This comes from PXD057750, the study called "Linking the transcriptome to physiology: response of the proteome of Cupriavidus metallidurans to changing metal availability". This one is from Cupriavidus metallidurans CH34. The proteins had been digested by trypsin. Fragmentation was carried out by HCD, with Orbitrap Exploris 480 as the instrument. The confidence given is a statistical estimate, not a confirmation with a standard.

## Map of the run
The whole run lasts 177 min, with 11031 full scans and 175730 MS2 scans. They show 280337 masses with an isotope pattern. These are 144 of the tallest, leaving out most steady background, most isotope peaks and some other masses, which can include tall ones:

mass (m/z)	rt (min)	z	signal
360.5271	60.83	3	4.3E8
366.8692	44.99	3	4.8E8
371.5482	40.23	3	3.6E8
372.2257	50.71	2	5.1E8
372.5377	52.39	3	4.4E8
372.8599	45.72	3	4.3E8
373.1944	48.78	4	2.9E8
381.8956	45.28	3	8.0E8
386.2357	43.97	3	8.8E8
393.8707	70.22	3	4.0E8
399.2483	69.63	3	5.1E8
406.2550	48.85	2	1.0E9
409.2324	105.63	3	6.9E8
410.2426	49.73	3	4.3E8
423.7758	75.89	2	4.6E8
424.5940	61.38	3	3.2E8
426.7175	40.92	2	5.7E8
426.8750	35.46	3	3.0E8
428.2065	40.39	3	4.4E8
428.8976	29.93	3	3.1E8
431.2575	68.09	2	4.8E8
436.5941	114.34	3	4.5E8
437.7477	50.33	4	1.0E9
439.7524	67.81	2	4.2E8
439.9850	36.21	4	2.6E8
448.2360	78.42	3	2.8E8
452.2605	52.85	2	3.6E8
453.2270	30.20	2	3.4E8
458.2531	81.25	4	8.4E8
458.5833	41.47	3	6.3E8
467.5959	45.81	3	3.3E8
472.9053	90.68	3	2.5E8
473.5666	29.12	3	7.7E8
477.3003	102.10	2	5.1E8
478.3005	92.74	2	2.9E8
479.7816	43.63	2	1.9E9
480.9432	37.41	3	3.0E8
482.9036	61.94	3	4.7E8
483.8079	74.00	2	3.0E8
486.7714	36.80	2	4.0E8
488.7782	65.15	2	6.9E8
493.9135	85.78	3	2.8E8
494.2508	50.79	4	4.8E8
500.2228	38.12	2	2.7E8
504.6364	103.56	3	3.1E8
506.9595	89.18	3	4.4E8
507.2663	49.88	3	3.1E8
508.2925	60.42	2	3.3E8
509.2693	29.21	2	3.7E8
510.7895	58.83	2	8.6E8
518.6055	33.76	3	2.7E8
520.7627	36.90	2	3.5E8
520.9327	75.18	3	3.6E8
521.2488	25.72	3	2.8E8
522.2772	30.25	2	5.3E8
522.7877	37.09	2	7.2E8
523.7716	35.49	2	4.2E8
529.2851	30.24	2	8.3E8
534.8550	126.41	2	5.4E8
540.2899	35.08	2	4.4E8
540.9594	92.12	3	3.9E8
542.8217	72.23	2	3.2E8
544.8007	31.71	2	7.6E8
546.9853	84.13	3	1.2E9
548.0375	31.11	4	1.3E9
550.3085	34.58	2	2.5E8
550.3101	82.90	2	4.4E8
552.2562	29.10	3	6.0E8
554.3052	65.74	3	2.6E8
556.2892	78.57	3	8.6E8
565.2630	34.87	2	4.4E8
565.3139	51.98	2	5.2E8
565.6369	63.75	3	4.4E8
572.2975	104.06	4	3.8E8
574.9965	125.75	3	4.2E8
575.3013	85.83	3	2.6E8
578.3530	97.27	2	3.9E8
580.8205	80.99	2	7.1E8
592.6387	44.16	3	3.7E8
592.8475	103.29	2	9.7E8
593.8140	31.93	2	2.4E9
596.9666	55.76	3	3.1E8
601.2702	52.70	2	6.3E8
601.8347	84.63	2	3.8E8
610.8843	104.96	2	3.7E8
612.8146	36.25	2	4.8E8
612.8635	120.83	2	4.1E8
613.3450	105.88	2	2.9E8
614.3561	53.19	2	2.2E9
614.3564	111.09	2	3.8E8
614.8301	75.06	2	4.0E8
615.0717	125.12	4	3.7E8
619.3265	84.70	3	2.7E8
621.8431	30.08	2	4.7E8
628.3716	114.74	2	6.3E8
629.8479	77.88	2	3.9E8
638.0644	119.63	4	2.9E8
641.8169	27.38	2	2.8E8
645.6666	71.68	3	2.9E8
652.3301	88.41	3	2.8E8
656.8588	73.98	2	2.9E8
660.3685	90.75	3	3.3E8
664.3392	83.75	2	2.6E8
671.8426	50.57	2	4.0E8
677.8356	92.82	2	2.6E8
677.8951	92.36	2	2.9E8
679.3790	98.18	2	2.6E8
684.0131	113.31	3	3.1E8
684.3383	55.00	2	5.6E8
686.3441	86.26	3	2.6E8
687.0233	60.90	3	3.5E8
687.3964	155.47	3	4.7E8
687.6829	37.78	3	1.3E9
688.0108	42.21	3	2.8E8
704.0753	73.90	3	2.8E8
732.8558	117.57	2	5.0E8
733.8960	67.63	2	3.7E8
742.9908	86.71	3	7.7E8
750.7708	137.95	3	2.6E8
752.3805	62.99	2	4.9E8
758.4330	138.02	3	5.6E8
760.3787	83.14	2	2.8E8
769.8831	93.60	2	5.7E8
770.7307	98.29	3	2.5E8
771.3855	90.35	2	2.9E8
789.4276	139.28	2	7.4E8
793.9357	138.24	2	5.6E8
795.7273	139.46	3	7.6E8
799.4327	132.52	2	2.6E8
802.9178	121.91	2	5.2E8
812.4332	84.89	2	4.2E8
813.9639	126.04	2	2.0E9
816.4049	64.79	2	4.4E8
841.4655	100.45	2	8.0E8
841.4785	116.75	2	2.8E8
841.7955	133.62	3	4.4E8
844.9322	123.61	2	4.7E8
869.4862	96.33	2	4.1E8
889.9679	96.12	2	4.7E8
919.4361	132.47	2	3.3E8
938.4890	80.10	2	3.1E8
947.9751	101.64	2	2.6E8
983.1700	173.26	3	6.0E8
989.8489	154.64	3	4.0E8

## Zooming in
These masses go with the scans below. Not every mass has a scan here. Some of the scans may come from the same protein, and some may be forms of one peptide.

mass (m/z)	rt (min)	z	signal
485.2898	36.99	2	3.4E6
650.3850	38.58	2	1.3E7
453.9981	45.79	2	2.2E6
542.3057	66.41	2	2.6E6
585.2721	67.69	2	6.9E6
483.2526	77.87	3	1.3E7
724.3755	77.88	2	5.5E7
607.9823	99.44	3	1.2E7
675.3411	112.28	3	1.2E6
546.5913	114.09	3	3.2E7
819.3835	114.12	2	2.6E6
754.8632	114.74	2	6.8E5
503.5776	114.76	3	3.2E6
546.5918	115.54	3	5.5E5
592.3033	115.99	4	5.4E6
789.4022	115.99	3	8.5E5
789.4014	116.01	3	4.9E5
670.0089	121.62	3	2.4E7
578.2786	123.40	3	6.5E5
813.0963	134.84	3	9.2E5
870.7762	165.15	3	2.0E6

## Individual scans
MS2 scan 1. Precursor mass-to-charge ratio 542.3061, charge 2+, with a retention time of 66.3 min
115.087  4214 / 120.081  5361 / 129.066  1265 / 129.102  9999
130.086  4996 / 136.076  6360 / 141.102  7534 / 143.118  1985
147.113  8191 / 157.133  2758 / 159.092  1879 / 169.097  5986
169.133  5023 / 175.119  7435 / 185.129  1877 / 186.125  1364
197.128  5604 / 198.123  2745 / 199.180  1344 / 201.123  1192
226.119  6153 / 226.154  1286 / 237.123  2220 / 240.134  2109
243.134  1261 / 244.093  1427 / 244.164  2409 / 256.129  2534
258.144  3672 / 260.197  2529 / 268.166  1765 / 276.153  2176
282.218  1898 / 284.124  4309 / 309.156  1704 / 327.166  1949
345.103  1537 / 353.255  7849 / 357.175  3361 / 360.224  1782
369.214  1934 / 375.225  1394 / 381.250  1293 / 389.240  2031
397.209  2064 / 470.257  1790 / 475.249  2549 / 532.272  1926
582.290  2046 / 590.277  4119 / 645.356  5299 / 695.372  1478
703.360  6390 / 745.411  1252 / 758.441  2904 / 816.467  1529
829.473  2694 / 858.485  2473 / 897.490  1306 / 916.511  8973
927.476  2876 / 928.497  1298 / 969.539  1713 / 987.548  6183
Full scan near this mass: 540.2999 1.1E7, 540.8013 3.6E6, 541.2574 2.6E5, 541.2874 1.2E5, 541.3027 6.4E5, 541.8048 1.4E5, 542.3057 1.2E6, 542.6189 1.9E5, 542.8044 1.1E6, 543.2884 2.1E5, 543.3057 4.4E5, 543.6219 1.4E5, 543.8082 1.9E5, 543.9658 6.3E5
Annotation: 147.11 [y1], 276.15 [y2], 389.24 [y3], 745.41 [y6], 858.49 [y7], 226.12 [b2], 582.29 [b5], 695.37 [b6], 129.10 [y1-H2O], 130.09 [y1-NH3], 258.14 [y2-H2O], 969.54 [y8-NH3], 198.12 [a2]
Rank 1: PQLDQLIEK
Match confidence: 99%
Lower-ranked matches: none
Protein: Extracellular solute-binding, family 5 ABC-type transporter protein (Rmet_2496, Q1LKF3)

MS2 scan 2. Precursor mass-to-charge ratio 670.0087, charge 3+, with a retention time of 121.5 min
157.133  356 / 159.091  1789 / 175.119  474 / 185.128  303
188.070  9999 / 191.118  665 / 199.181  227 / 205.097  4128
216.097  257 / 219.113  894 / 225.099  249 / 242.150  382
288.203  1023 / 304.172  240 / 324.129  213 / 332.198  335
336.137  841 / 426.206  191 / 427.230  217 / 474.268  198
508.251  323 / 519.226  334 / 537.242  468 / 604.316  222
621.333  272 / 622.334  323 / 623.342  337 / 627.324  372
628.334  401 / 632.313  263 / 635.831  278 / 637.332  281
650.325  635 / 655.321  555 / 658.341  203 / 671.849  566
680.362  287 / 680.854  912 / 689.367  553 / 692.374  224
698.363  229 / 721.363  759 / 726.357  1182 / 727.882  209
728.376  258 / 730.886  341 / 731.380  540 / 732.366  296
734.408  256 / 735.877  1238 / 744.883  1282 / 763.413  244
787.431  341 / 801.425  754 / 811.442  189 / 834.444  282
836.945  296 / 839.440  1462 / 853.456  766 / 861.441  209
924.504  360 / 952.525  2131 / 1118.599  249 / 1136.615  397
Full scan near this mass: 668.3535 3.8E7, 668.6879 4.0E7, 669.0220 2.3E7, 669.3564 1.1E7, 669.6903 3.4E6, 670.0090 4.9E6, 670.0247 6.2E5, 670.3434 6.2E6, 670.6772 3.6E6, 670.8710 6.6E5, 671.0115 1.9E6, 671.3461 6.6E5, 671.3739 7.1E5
Annotation: 205.10 [y1], 336.14 [y2], 219.11 [b2], 332.20 [b3], 655.32 [b6], 726.36 [b7], 839.44 [b8], 952.53 [b9], 1136.62 [b11], 637.33 [b12^2], 680.85 [b13^2], 744.88 [b14^2], 801.43 [b15^2], 836.95 [b16^2], 1118.60 [b11-H2O], 628.33 [b12-H2O^2], 671.85 [b13-H2O^2], 735.88 [b14-H2O^2], 191.12 [a2], 627.32 [a6], 698.36 [a7], 811.44 [a8], 157.13 [AL-CO internal], 185.13 [AL internal], 216.10 [SQ internal], 225.10 [SH internal], 242.15 [QL internal], 324.13 [ADH internal], 537.24 [PSHSQ internal], 650.33 [PSHSQL internal], 159.09 [immonium W]
Rank 1: FALADHAIIPSHSQLAMW
Match confidence: 99%
Lower-ranked matches: none
Protein: Extracellular solute-binding, family 5 ABC-type transporter protein (Rmet_2496, Q1LKF3)

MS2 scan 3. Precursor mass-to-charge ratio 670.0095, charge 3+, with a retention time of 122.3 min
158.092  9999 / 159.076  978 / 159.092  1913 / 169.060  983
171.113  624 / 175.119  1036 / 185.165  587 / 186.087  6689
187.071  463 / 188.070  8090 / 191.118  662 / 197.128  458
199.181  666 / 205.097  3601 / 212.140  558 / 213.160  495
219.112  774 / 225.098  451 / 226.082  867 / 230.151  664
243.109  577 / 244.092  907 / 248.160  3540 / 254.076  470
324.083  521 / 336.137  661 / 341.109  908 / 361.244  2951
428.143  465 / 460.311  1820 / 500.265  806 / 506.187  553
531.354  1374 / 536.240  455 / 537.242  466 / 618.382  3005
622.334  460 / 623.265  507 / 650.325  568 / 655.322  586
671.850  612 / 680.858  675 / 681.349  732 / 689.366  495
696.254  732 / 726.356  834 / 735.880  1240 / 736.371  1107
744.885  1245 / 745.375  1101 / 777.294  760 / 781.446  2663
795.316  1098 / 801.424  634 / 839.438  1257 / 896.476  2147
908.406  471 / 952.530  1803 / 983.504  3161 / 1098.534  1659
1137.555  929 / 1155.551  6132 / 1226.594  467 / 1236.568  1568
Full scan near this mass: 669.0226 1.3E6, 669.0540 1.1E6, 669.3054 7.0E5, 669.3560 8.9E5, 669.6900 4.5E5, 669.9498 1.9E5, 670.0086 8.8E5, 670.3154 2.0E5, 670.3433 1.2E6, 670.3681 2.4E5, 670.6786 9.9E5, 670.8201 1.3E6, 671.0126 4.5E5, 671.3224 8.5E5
The same precursor as scan 2. Shared peaks include scan 2's b7, b8, b9, b13^2, b14^2, b15^2, y1 and y2.
Annotation: 205.10 [y1], 336.14 [y2], 219.11 [b2], 655.32 [b6], 726.36 [b7], 839.44 [b8], 952.53 [b9], 680.86 [b13^2], 744.89 [b14^2], 801.42 [b15^2], 671.85 [b13-H2O^2], 735.88 [b14-H2O^2], 736.37 [b14-NH3^2], 191.12 [a2], 159.09 [immonium W]
Rank 1: FALADHAIIPSHSQLAMW
Match confidence: 99%
Lower-ranked matches: none
Protein: Extracellular solute-binding, family 5 ABC-type transporter protein (Rmet_2496, Q1LKF3)

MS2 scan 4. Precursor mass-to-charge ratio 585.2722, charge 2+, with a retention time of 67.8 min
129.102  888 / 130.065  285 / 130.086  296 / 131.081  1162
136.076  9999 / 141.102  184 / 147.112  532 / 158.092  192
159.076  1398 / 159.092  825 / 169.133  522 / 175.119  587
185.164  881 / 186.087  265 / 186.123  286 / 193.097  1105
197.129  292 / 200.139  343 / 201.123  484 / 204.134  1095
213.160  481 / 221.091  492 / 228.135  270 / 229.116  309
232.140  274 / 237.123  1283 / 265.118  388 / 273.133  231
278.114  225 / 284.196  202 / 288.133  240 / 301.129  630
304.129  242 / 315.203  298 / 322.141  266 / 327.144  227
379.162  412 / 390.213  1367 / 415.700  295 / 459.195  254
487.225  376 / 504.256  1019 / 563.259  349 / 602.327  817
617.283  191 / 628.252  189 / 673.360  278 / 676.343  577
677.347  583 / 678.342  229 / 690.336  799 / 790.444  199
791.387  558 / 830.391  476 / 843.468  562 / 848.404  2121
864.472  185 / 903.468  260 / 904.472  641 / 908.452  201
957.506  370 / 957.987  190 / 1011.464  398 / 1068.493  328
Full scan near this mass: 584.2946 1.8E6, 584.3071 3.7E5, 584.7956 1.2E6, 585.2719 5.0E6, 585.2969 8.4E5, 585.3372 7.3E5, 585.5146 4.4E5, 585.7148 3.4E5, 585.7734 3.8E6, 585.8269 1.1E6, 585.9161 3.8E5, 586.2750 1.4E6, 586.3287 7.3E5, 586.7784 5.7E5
Annotation: 147.11 [y1], 204.13 [y2], 390.21 [y3], 504.26 [y4], 690.34 [y5], 791.39 [y6], 848.40 [y7], 1011.46 [y8], 1068.49 [y9], 159.08 [b2], 322.14 [b3], 379.16 [b4], 129.10 [y1-H2O], 130.09 [y1-NH3], 186.12 [y2-H2O], 487.23 [y4-NH3], 830.39 [y7-H2O], 415.70 [y7-H2O^2], 304.13 [b3-H2O], 131.08 [a2], 193.10 [GY-CO internal], 221.09 [GY internal], 273.13 [WN-CO internal], 278.11 [GYG internal], 288.13 [TW internal], 301.13 [WN internal], 459.20 [GTWN internal], 136.08 [immonium Y], 159.09 [immonium W]
Rank 1: TGYGTWNWGK
Match confidence: 99%
Lower-ranked matches: none
Protein: Extracellular solute-binding, family 5 ABC-type transporter protein (Rmet_2496, Q1LKF3)

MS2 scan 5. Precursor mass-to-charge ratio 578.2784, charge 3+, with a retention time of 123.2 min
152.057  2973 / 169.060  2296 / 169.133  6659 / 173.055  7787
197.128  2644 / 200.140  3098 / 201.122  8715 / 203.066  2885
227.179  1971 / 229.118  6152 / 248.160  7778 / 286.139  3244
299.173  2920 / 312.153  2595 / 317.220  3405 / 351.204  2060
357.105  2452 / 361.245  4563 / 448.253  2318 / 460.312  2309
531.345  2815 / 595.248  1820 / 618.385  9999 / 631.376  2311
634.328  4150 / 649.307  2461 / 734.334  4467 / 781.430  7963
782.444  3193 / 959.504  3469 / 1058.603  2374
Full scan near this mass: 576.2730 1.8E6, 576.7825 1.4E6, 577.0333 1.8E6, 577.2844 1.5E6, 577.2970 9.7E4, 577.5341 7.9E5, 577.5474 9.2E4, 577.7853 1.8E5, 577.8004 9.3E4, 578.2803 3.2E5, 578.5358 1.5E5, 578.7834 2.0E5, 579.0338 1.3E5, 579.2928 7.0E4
Annotation: no ion series assigned
Rank 1: unknown

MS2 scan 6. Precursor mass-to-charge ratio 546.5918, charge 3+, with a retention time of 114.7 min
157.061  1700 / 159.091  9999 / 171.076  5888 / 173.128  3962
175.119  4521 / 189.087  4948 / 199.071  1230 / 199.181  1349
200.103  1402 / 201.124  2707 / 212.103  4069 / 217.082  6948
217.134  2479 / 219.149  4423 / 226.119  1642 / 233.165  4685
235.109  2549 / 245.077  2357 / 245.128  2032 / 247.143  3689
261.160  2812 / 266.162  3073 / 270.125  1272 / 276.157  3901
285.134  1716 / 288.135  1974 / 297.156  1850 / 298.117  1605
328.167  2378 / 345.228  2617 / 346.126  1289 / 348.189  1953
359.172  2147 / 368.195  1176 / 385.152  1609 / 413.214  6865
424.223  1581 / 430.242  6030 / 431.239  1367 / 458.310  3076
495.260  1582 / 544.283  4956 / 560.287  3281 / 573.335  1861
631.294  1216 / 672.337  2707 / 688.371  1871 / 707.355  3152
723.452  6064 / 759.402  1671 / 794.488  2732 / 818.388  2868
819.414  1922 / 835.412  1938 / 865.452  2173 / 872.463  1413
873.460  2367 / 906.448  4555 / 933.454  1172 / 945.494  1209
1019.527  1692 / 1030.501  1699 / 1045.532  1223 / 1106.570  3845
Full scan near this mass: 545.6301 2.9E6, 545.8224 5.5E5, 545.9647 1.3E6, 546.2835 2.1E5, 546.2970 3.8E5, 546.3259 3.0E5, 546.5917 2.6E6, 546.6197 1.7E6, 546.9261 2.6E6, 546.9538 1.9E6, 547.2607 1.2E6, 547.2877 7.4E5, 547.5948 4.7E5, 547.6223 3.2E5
Annotation: 276.16 [y2], 413.21 [y3], 560.29 [y4], 707.36 [y5], 835.41 [y6], 906.45 [y7], 1019.53 [y8], 1106.57 [y9], 217.08 [b2], 346.13 [b3], 818.39 [y6-NH3], 199.07 [b2-H2O], 189.09 [a2], 159.09 [immonium W]
Rank 1: TDEWSLAQFFHKE
Match confidence: 99%
Lower-ranked matches: none
Protein: Extracellular solute-binding, family 5 ABC-type transporter protein (Rmet_2496, Q1LKF3)
Looks chimeric with: FLYALPNFQNPTGR (3+), giving 175.12 [y1], 261.16 [b2], 424.22 [b3], 430.24 [y4], 495.26 [b4], 544.28 [y5], 819.41 [y7], 933.45 [y8]

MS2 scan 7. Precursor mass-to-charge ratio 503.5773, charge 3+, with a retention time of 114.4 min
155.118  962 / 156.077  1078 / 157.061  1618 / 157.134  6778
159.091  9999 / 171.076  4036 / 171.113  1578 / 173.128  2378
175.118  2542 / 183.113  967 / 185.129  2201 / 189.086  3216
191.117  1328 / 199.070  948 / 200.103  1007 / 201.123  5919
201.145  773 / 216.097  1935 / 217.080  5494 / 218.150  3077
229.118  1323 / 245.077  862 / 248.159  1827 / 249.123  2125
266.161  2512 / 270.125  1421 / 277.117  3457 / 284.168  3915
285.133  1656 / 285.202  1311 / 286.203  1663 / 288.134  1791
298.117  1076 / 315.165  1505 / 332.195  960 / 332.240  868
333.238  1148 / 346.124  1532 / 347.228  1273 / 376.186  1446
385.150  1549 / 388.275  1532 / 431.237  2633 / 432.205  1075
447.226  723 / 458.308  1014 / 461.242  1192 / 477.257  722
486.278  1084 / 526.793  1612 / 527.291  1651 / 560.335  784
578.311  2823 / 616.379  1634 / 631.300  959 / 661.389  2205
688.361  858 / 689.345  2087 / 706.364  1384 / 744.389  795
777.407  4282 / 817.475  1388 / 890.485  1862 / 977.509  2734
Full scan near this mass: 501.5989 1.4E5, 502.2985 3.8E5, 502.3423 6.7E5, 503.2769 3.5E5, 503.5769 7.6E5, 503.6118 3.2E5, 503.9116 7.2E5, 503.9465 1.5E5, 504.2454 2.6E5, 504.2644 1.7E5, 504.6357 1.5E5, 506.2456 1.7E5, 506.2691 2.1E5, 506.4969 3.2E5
Compared with scan 6, this peptide measures about 129.04 Da lighter. Recurring here: scan 6's b2 and b3. Shifted by that mass: that scan's y3 to 284.17 (y2 here), y4 to 431.24 (y3 here), y5 to 578.31 (y4 here), y6 to 706.36 (y5 here), y7 to 777.41 (y6 here).
Annotation: 284.17 [y2], 431.24 [y3], 578.31 [y4], 706.36 [y5], 777.41 [y6], 890.49 [y7], 977.51 [y8], 217.08 [b2], 346.12 [b3], 266.16 [y2-H2O], 689.35 [y5-NH3], 199.07 [b2-H2O], 189.09 [a2], 159.09 [immonium W]
Rank 1: TDEWSLAQFFHK
Match confidence: 99%
Lower-ranked matches: none
Protein: Extracellular solute-binding, family 5 ABC-type transporter protein (Rmet_2496, Q1LKF3)

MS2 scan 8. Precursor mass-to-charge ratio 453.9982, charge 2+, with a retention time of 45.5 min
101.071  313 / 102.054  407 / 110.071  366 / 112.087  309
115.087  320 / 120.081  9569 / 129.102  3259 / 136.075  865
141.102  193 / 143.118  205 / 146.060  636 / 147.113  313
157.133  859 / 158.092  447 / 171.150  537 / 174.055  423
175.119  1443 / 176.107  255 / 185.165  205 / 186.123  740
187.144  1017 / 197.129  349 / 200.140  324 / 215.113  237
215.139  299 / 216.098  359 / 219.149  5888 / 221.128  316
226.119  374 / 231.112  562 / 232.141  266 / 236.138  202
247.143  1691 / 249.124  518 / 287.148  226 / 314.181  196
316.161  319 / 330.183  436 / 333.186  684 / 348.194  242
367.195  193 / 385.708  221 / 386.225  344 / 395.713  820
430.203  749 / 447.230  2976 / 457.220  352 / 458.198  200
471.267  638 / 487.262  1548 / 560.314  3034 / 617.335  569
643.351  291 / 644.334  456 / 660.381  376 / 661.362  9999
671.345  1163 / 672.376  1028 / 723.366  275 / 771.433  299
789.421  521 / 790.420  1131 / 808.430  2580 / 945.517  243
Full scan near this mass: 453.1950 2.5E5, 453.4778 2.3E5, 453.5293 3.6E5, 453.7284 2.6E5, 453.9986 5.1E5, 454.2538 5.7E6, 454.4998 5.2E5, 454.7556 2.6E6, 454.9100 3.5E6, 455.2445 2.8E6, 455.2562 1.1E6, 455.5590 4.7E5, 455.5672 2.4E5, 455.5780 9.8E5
Annotation: no ion series assigned
Rank 1: no reliable match
Some peaks fit a peptide that may have been co-isolated: VFTLNTGR (2+), giving 175.12 [y1], 232.14 [y2], 247.14 [b2], 333.19 [y3], 348.19 [b3], 447.23 [y4], 560.31 [y5], 661.36 [y6], 808.43 [y7]

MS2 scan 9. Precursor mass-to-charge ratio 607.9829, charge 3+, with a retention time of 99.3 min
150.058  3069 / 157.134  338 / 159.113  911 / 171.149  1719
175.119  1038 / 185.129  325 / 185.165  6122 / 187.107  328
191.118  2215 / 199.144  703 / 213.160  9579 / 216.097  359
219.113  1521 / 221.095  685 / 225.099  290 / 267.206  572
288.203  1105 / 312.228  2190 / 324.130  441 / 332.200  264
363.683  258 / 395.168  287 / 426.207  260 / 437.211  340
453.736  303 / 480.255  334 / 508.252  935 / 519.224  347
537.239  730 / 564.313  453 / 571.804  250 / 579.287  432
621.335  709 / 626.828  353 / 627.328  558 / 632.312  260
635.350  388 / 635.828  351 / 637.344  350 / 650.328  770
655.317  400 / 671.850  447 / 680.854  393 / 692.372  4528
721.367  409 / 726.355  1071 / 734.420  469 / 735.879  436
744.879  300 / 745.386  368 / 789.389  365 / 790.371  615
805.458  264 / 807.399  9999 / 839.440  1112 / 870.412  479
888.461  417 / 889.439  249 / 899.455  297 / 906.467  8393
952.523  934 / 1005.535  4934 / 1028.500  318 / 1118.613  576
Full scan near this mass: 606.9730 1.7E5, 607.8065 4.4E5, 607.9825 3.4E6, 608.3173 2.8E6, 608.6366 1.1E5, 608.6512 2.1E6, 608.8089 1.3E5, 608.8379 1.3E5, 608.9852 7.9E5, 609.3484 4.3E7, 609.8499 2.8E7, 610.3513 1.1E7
Compared with scan 2, this peptide measures about 186.08 Da lighter. Recurring here: scan 2's b2, b3, b6, b7, b8, b9, b13^2 and b14^2. Shifted by that mass: that scan's y2 to 150.06 (y1 here).
Annotation: 150.06 [y1], 221.10 [y2], 870.41 [y8], 219.11 [b2], 332.20 [b3], 655.32 [b6], 726.36 [b7], 363.68 [b7^2], 839.44 [b8], 952.52 [b9], 680.85 [b13^2], 744.88 [b14^2], 671.85 [b13-H2O^2], 735.88 [b14-H2O^2], 191.12 [a2], 627.33 [a6], 745.39 [b14^2 13C]
Rank 1: FALADHAIIPSHSQLAM
Match confidence: 99%
Lower-ranked matches: none
Protein: Extracellular solute-binding, family 5 ABC-type transporter protein (Rmet_2496, Q1LKF3)

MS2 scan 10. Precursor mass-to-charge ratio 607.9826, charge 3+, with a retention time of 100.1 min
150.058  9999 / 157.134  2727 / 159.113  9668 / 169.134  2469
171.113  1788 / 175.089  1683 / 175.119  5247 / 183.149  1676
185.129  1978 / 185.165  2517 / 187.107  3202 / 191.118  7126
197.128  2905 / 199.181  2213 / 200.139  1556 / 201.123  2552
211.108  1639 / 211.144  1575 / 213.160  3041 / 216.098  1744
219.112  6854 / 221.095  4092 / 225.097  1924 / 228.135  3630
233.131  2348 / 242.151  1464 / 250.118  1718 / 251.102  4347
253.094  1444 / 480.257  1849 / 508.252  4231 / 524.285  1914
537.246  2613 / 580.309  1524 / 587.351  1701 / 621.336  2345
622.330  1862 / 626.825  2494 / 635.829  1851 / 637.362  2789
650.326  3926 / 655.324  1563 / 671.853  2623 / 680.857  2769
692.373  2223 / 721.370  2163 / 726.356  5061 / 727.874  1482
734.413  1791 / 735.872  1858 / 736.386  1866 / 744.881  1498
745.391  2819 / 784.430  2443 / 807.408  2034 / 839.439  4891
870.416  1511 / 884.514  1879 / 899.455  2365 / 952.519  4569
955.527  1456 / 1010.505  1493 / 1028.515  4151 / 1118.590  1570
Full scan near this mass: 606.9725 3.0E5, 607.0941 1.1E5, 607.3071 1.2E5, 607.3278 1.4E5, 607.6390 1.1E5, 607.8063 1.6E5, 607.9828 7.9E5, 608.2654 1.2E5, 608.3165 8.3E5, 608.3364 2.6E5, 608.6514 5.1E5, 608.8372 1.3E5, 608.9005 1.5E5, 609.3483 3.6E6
The same precursor as scan 9. Shared peaks include that scan's b7, b8, b9, b13^2, b14^2, y1, y2 and y8.
Annotation: 150.06 [y1], 221.10 [y2], 870.42 [y8], 219.11 [b2], 655.32 [b6], 726.36 [b7], 839.44 [b8], 952.52 [b9], 680.86 [b13^2], 744.88 [b14^2], 1118.59 [b11-H2O], 671.85 [b13-H2O^2], 735.87 [b14-H2O^2], 191.12 [a2], 650.33 [PSHSQL internal]
Rank 1: FALADHAIIPSHSQLAM
Match confidence: 99%
Lower-ranked matches: none
Protein: Extracellular solute-binding, family 5 ABC-type transporter protein (Rmet_2496, Q1LKF3)

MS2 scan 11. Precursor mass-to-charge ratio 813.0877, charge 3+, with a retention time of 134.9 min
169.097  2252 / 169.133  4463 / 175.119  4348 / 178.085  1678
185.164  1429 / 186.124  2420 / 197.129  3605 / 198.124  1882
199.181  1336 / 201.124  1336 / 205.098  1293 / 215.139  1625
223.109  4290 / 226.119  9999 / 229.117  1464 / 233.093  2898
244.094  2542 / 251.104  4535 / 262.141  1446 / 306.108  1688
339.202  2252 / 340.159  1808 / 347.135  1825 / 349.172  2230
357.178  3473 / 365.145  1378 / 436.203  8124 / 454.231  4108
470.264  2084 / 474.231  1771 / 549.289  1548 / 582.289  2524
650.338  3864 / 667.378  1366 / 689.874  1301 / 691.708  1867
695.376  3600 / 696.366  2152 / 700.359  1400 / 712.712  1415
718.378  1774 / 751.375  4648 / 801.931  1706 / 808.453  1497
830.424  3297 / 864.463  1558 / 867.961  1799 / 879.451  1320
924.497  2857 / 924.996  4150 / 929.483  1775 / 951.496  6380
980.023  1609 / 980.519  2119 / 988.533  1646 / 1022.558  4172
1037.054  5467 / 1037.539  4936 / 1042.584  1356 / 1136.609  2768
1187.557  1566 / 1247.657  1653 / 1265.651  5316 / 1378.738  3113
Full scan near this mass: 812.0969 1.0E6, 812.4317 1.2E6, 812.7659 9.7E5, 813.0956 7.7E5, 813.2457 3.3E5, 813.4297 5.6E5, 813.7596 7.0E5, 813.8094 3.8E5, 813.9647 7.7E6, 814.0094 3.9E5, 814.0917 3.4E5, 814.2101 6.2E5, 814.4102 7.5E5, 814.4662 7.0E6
Annotation: 262.14 [y2], 349.17 [y3], 436.20 [y4], 549.29 [y5], 650.34 [y6], 751.38 [y7], 864.46 [y8], 951.50 [y9], 1136.61 [y10], 1265.65 [y11], 1378.74 [y12], 689.87 [y12^2], 867.96 [y15^2], 924.50 [y16^2], 988.53 [y17^2], 1037.05 [y18^2], 691.71 [y18^3], 251.10 [b2], 365.15 [b3], 1247.66 [y11-H2O], 801.93 [y14-NH3^2], 980.02 [y17-NH3^2], 233.09 [b2-H2O], 347.14 [b3-H2O], 223.11 [a2], 197.13 [LT-H2O internal], 198.12 [PQ-CO internal], 201.12 [SL internal], 215.14 [LT internal], 226.12 [PQ internal], 229.12 [LD internal], 244.09 [DQ internal], 339.20 [PQL internal], 340.16 [NPQ internal], 357.18 [QLD internal], 454.23 [PQLD internal], 470.26 [LDQL internal], 582.29 [PQLDQ internal], 695.38 [PQLDQL internal], 925.00 [y16^2 13C], 980.52 [y17-NH3^2 13C]
Rank 1: YSNPQLDQLIEK(+57.02)SLTTISSDK
Match confidence: 90%
Lower-ranked matches: none
Protein: Extracellular solute-binding, family 5 ABC-type transporter protein (Rmet_2496, Q1LKF3)

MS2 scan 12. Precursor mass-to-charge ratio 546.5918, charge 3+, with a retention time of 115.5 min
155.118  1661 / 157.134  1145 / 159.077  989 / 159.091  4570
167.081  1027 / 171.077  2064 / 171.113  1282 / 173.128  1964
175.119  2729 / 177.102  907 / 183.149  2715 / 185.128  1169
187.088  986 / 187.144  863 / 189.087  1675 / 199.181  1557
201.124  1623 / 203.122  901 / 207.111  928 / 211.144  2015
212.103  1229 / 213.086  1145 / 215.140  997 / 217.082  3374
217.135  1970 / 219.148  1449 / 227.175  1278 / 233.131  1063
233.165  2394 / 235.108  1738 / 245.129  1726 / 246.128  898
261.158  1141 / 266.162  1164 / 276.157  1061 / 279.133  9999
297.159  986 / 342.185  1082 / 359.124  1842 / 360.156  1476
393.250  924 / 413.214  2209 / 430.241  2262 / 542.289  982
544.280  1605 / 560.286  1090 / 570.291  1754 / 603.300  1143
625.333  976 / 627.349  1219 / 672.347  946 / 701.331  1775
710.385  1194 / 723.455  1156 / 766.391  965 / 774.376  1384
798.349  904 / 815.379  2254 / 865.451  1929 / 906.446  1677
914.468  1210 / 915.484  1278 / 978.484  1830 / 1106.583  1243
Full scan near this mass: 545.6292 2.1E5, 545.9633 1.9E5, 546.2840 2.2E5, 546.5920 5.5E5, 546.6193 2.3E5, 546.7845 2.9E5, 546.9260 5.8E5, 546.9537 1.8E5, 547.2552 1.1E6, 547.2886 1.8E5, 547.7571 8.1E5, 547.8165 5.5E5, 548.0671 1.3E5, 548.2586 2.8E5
The same precursor as scan 6. Recurring here: that scan's b2, y2, y3, y4, y7 and y9.
Annotation: 276.16 [y2], 413.21 [y3], 207.11 [y3^2], 560.29 [y4], 906.45 [y7], 1106.58 [y9], 217.08 [b2], 189.09 [a2], 159.09 [immonium W]
Rank 1: TDEWSLAQFFHKE
Match confidence: 99%
Lower-ranked matches: none
Protein: Extracellular solute-binding, family 5 ABC-type transporter protein (Rmet_2496, Q1LKF3)

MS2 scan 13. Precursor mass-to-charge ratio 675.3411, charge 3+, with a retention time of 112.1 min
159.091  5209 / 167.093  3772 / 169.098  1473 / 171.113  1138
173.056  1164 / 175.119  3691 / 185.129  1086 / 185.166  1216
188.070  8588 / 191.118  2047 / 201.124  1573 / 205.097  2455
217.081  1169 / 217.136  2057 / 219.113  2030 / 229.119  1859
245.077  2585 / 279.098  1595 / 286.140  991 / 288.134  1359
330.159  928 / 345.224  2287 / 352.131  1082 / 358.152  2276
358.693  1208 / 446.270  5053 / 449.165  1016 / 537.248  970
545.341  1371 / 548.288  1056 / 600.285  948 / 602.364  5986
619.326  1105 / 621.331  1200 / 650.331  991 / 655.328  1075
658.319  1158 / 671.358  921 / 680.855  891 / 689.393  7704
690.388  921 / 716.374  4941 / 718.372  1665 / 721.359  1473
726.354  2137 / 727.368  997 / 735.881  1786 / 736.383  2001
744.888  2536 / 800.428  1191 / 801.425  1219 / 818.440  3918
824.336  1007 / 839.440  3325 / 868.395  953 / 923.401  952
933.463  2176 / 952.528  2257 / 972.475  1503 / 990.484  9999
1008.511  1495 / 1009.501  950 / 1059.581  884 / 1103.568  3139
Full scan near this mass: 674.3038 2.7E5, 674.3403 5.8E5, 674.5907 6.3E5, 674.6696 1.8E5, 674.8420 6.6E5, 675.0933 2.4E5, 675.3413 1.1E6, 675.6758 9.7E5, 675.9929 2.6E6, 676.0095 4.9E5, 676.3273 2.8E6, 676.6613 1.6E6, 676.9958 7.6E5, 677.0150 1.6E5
Relative to scan 3, the neutral mass is about 15.99 Da heavier. Recurring here: scan 3's b6, b7, b8, b9, b13^2, b14^2, b15^2 and y1. Shifted by that mass: that scan's y2 to 352.13.
Annotation: 205.10 [y1], 352.13 [y2], 219.11 [b2], 655.33 [b6], 726.35 [b7], 839.44 [b8], 952.53 [b9], 680.86 [b13^2], 744.89 [b14^2], 801.43 [b15^2], 288.13 [y2-CH4SO], 735.88 [b14-H2O^2], 191.12 [a2], 650.33 [PSHSQL internal], 159.09 [immonium W], 736.38 [b14-H2O^2 13C]
Rank 1: FALADHAIIPSHSQLAM(+15.99)W
Match confidence: 99%
Lower-ranked matches: none
Protein: Extracellular solute-binding, family 5 ABC-type transporter protein (Rmet_2496, Q1LKF3)

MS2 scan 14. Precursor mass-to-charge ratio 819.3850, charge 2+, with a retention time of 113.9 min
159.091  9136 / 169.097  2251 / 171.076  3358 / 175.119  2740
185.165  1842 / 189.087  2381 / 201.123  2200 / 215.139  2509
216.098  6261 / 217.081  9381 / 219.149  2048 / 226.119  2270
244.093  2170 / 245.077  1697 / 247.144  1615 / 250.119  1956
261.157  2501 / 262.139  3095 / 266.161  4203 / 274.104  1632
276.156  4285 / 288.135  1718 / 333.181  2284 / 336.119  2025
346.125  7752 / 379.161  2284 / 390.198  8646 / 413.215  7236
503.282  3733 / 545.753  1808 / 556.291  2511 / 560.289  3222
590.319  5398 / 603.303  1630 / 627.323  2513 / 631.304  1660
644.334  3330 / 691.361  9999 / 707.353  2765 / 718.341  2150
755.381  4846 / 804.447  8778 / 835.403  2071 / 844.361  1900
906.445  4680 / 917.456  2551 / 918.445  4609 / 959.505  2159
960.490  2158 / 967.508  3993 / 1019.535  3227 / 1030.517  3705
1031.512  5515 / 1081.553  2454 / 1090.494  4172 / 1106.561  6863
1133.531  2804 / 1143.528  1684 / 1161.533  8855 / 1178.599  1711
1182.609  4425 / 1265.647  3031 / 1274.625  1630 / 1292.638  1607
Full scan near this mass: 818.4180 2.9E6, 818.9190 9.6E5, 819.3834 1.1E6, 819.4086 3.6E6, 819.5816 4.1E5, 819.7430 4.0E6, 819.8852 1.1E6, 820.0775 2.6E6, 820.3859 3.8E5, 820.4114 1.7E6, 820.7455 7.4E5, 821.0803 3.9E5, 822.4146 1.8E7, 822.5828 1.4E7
The same neutral mass as scan 6, at another charge. Shared peaks include that scan's y2, y3, y4, y5, y6, y7, y8 and y9.
Annotation: 276.16 [y2], 413.22 [y3], 560.29 [y4], 707.35 [y5], 835.40 [y6], 906.45 [y7], 1019.54 [y8], 1106.56 [y9], 1292.64 [y10], 217.08 [b2], 346.13 [b3], 1274.63 [y10-H2O], 189.09 [a2], 159.09 [immonium W]
Rank 1: TDEWSLAQFFHKE
Match confidence: 99%
Lower-ranked matches: none
Protein: Extracellular solute-binding, family 5 ABC-type transporter protein (Rmet_2496, Q1LKF3)
Looks chimeric with: VFAHTAQYDGAITNYLTSLGADK (3+), giving 247.14 [b2], 262.14 [y2], 390.20 [y4], 503.28 [y5], 556.29 [b5], 590.32 [y6], 627.32 [b6], 691.36 [y7], 755.38 [b7], 804.45 [y8], 918.45 [b8], 967.51 [y9], 1081.55 [y10], 1090.49 [b10], 1161.53 [b11], 1182.61 [y11]

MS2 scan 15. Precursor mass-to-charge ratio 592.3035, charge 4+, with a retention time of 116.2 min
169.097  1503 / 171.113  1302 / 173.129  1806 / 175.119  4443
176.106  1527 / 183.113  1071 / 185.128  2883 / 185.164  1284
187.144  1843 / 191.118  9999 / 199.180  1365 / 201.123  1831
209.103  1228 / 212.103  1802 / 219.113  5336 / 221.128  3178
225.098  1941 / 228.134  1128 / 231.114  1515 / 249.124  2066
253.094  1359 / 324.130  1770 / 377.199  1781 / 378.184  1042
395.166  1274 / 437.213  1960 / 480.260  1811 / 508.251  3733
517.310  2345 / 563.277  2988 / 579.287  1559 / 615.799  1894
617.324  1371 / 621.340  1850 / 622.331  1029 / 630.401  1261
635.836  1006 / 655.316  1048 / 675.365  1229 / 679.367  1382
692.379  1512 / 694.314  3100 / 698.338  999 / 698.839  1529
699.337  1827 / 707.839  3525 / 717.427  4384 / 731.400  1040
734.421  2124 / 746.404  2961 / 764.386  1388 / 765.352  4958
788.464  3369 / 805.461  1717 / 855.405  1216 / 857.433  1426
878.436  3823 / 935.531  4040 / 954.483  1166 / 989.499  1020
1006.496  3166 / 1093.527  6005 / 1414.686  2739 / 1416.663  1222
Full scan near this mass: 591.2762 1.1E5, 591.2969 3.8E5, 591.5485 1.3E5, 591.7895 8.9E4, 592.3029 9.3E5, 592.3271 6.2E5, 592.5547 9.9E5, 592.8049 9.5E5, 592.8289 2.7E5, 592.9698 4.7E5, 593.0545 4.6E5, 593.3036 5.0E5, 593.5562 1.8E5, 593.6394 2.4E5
Compared with scan 3, the neutral mass is about 358.18 Da heavier. The peaks in common include that scan's b2 and b6. Moved by the same mass: that scan's y1 to 563.28 (y4 here), y2 to 694.31 (y5 here).
Annotation: 175.12 [y1], 377.20 [y3], 563.28 [y4], 694.31 [y5], 765.35 [y6], 878.44 [y7], 1006.50 [y8], 1093.53 [y9], 615.80 [y10^2], 1414.69 [y12], 707.84 [y12^2], 764.39 [y13^2], 219.11 [b2], 655.32 [b6], 698.84 [y12-H2O^2], 699.34 [y12-NH3^2], 191.12 [a2], 185.13 [AL internal], 209.10 [HA internal], 225.10 [SH internal], 253.09 [DH internal], 324.13 [ADH internal], 395.17 [ADHA internal], 437.21 [LADH internal]
Rank 1: FALADHAIIPSHSQLAMWAMR
Match confidence: 99%
Lower-ranked matches: none
Protein: Extracellular solute-binding, family 5 ABC-type transporter protein (Rmet_2496, Q1LKF3)
Looks chimeric with: FTFASLATLGR (2+), giving 249.12 [b2], 517.31 [y5], 717.43 [y7], 788.46 [y8], 935.53 [y9]

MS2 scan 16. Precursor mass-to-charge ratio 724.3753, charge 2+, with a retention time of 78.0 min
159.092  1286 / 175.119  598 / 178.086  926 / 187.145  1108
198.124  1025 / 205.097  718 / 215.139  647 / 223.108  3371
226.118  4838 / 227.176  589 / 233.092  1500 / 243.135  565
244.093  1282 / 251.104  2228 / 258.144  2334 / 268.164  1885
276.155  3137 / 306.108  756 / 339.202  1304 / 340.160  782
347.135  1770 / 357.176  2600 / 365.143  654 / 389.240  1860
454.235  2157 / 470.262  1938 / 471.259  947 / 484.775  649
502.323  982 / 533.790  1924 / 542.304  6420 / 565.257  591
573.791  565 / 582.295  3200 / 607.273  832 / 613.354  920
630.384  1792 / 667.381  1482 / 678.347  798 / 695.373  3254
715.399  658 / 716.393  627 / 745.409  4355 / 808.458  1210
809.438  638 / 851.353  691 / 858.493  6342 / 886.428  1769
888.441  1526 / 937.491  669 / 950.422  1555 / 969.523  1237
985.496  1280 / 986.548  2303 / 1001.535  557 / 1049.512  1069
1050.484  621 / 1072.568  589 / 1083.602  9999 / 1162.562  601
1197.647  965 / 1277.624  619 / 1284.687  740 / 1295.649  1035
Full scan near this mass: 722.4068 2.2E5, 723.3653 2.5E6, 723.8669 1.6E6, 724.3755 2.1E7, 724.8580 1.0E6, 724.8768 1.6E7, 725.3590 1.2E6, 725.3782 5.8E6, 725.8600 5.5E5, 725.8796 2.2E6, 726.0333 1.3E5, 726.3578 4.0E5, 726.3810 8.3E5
Against scan 1, this peptide measures about 364.14 Da heavier. Recurring here: scan 1's y2, y3, y6 and y7.
Annotation: 276.16 [y2], 389.24 [y3], 502.32 [y4], 630.38 [y5], 745.41 [y6], 858.49 [y7], 986.55 [y8], 1083.60 [y9], 542.30 [y9^2], 1197.65 [y10], 1284.69 [y11], 251.10 [b2], 365.14 [b3], 258.14 [y2-H2O], 613.35 [y5-NH3], 969.52 [y8-NH3], 484.78 [y8-H2O^2], 533.79 [y9-NH3^2], 233.09 [b2-H2O], 347.14 [b3-H2O], 223.11 [a2], 198.12 [PQ-CO internal], 215.14 [IE-CO internal], 226.12 [PQ internal], 227.18 [LI internal], 243.14 [IE internal], 244.09 [DQ internal], 339.20 [PQL internal], 340.16 [NPQ internal], 357.18 [QLD internal], 470.26 [LDQL internal], 695.37 [PQLDQL internal]
Rank 1: YSNPQLDQLIEK
Match confidence: 99%
Lower-ranked matches: none
Protein: Extracellular solute-binding, family 5 ABC-type transporter protein (Rmet_2496, Q1LKF3)

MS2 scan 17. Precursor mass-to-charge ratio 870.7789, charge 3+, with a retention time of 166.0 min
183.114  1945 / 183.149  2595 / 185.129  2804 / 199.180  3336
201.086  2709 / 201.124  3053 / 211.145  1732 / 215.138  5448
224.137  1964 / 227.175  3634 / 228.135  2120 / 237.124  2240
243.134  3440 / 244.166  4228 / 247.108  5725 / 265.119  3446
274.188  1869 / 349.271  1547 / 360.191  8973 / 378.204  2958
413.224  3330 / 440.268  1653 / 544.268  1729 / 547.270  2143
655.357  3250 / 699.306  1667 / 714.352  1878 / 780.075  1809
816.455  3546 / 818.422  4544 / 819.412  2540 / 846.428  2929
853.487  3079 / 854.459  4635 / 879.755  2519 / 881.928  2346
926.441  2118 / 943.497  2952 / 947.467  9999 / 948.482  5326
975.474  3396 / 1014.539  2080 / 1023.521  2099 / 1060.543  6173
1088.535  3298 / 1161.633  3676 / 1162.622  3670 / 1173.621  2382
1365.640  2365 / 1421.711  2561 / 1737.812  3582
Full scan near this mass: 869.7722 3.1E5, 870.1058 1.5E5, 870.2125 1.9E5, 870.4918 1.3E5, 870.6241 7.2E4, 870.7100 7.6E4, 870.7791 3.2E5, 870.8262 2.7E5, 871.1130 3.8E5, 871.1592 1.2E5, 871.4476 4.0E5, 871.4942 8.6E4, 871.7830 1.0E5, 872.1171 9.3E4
Annotation: 413.22 [y3], 655.36 [y5], 818.42 [y6], 947.47 [y7], 1060.54 [y8], 1173.62 [y9], 975.47 [y16^2], 265.12 [b2], 378.20 [b3], 247.11 [b2-H2O], 360.19 [b3-H2O], 237.12 [a2]
Rank 1: YTLLIGVLDDSSC(+57.02)LLEYELHTR
Match confidence: 90%
Lower-ranked matches: none
Protein: Oxidoreductase, 2OG-Fe(II) oxygenase family (Rmet_1804, Q1LME3)

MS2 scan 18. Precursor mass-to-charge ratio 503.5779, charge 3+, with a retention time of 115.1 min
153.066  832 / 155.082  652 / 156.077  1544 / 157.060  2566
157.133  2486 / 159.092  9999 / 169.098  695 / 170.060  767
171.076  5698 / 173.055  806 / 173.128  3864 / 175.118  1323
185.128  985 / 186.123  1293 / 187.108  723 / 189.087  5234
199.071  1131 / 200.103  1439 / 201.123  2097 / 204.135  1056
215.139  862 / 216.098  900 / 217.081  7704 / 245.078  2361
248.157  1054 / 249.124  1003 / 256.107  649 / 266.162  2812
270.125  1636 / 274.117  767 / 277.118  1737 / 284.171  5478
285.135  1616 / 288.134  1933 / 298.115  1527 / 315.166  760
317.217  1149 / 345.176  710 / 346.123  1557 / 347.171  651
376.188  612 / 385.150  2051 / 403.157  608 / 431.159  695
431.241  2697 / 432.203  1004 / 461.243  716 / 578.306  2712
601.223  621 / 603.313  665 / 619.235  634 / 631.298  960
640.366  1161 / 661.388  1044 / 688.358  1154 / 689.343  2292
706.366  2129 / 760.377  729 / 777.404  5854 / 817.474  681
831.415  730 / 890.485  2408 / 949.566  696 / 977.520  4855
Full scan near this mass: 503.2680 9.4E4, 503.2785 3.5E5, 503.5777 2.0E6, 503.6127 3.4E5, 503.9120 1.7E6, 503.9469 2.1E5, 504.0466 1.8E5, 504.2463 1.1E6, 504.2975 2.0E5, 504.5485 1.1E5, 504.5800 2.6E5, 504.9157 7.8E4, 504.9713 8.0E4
The same precursor as scan 7. Recurring here: scan 7's b3, y2, y3, y4, y5, y6, y7 and y8.
Annotation: 284.17 [y2], 431.24 [y3], 578.31 [y4], 706.37 [y5], 777.40 [y6], 890.49 [y7], 977.52 [y8], 217.08 [b2], 346.12 [b3], 619.24 [b5], 266.16 [y2-H2O], 689.34 [y5-NH3], 345.18 [y5-NH3^2], 760.38 [y6-NH3], 199.07 [b2-H2O], 601.22 [b5-H2O], 189.09 [a2], 157.13 [LA-CO internal], 173.13 [SL-CO internal], 185.13 [LA internal], 200.10 [AQ internal], 201.12 [SL internal], 245.08 [DE internal], 256.11 [WS-H2O internal], 274.12 [WS internal], 285.14 [FH internal], 347.17 [AQF internal], 385.15 [EWS-H2O internal], 403.16 [EWS internal], 432.20 [FFH internal], 159.09 [immonium W]
Rank 1: TDEWSLAQFFHK
Match confidence: 99%
Lower-ranked matches: none
Protein: Extracellular solute-binding, family 5 ABC-type transporter protein (Rmet_2496, Q1LKF3)

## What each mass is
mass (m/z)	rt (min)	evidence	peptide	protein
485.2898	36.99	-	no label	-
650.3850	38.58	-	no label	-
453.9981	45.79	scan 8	no label	-
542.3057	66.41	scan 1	PQLDQLIEK	Extracellular solute-binding, family 5 ABC-type transporter protein (Q1LKF3)
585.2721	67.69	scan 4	TGYGTWNWGK	Extracellular solute-binding, family 5 ABC-type transporter protein (Q1LKF3)
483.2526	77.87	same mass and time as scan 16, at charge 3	YSNPQLDQLIEK	Extracellular solute-binding, family 5 ABC-type transporter protein (Q1LKF3)
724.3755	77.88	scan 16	YSNPQLDQLIEK	Extracellular solute-binding, family 5 ABC-type transporter protein (Q1LKF3)
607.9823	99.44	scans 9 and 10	FALADHAIIPSHSQLAM	Extracellular solute-binding, family 5 ABC-type transporter protein (Q1LKF3)
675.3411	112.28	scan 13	FALADHAIIPSHSQLAM(+15.99)W	Extracellular solute-binding, family 5 ABC-type transporter protein (Q1LKF3)
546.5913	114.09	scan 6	TDEWSLAQFFHKE	Extracellular solute-binding, family 5 ABC-type transporter protein (Q1LKF3)
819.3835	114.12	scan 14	TDEWSLAQFFHKE	Extracellular solute-binding, family 5 ABC-type transporter protein (Q1LKF3)
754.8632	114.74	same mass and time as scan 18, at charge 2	TDEWSLAQFFHK	Extracellular solute-binding, family 5 ABC-type transporter protein (Q1LKF3)
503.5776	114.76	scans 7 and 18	TDEWSLAQFFHK	Extracellular solute-binding, family 5 ABC-type transporter protein (Q1LKF3)
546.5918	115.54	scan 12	TDEWSLAQFFHKE	Extracellular solute-binding, family 5 ABC-type transporter protein (Q1LKF3)
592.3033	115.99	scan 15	FALADHAIIPSHSQLAMWAMR	Extracellular solute-binding, family 5 ABC-type transporter protein (Q1LKF3)
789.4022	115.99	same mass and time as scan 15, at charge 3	FALADHAIIPSHSQLAMWAMR	Extracellular solute-binding, family 5 ABC-type transporter protein (Q1LKF3)
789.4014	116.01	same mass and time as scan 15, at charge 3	FALADHAIIPSHSQLAMWAMR	Extracellular solute-binding, family 5 ABC-type transporter protein (Q1LKF3)
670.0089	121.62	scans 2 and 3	FALADHAIIPSHSQLAMW	Extracellular solute-binding, family 5 ABC-type transporter protein (Q1LKF3)
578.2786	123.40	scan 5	no label	-
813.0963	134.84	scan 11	YSNPQLDQLIEK(+57.02)SLTTISSDK	Extracellular solute-binding, family 5 ABC-type transporter protein (Q1LKF3)
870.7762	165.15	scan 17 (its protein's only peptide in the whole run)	YTLLIGVLDDSSC(+57.02)LLEYELHTR	Oxidoreductase, 2OG-Fe(II) oxygenase family (Q1LME3) (rests on one peptide)

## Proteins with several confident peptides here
- Scans 1, 2, 3, 4, 6, 7, 9, 10, 11, 12, 13, 14, 15, 16 and 18: 9 peptides of Extracellular solute-binding, family 5 ABC-type transporter protein (Rmet_2496, Q1LKF3). These scans cover residues 455-485, 497-517 and 526-538 of its 538 residues.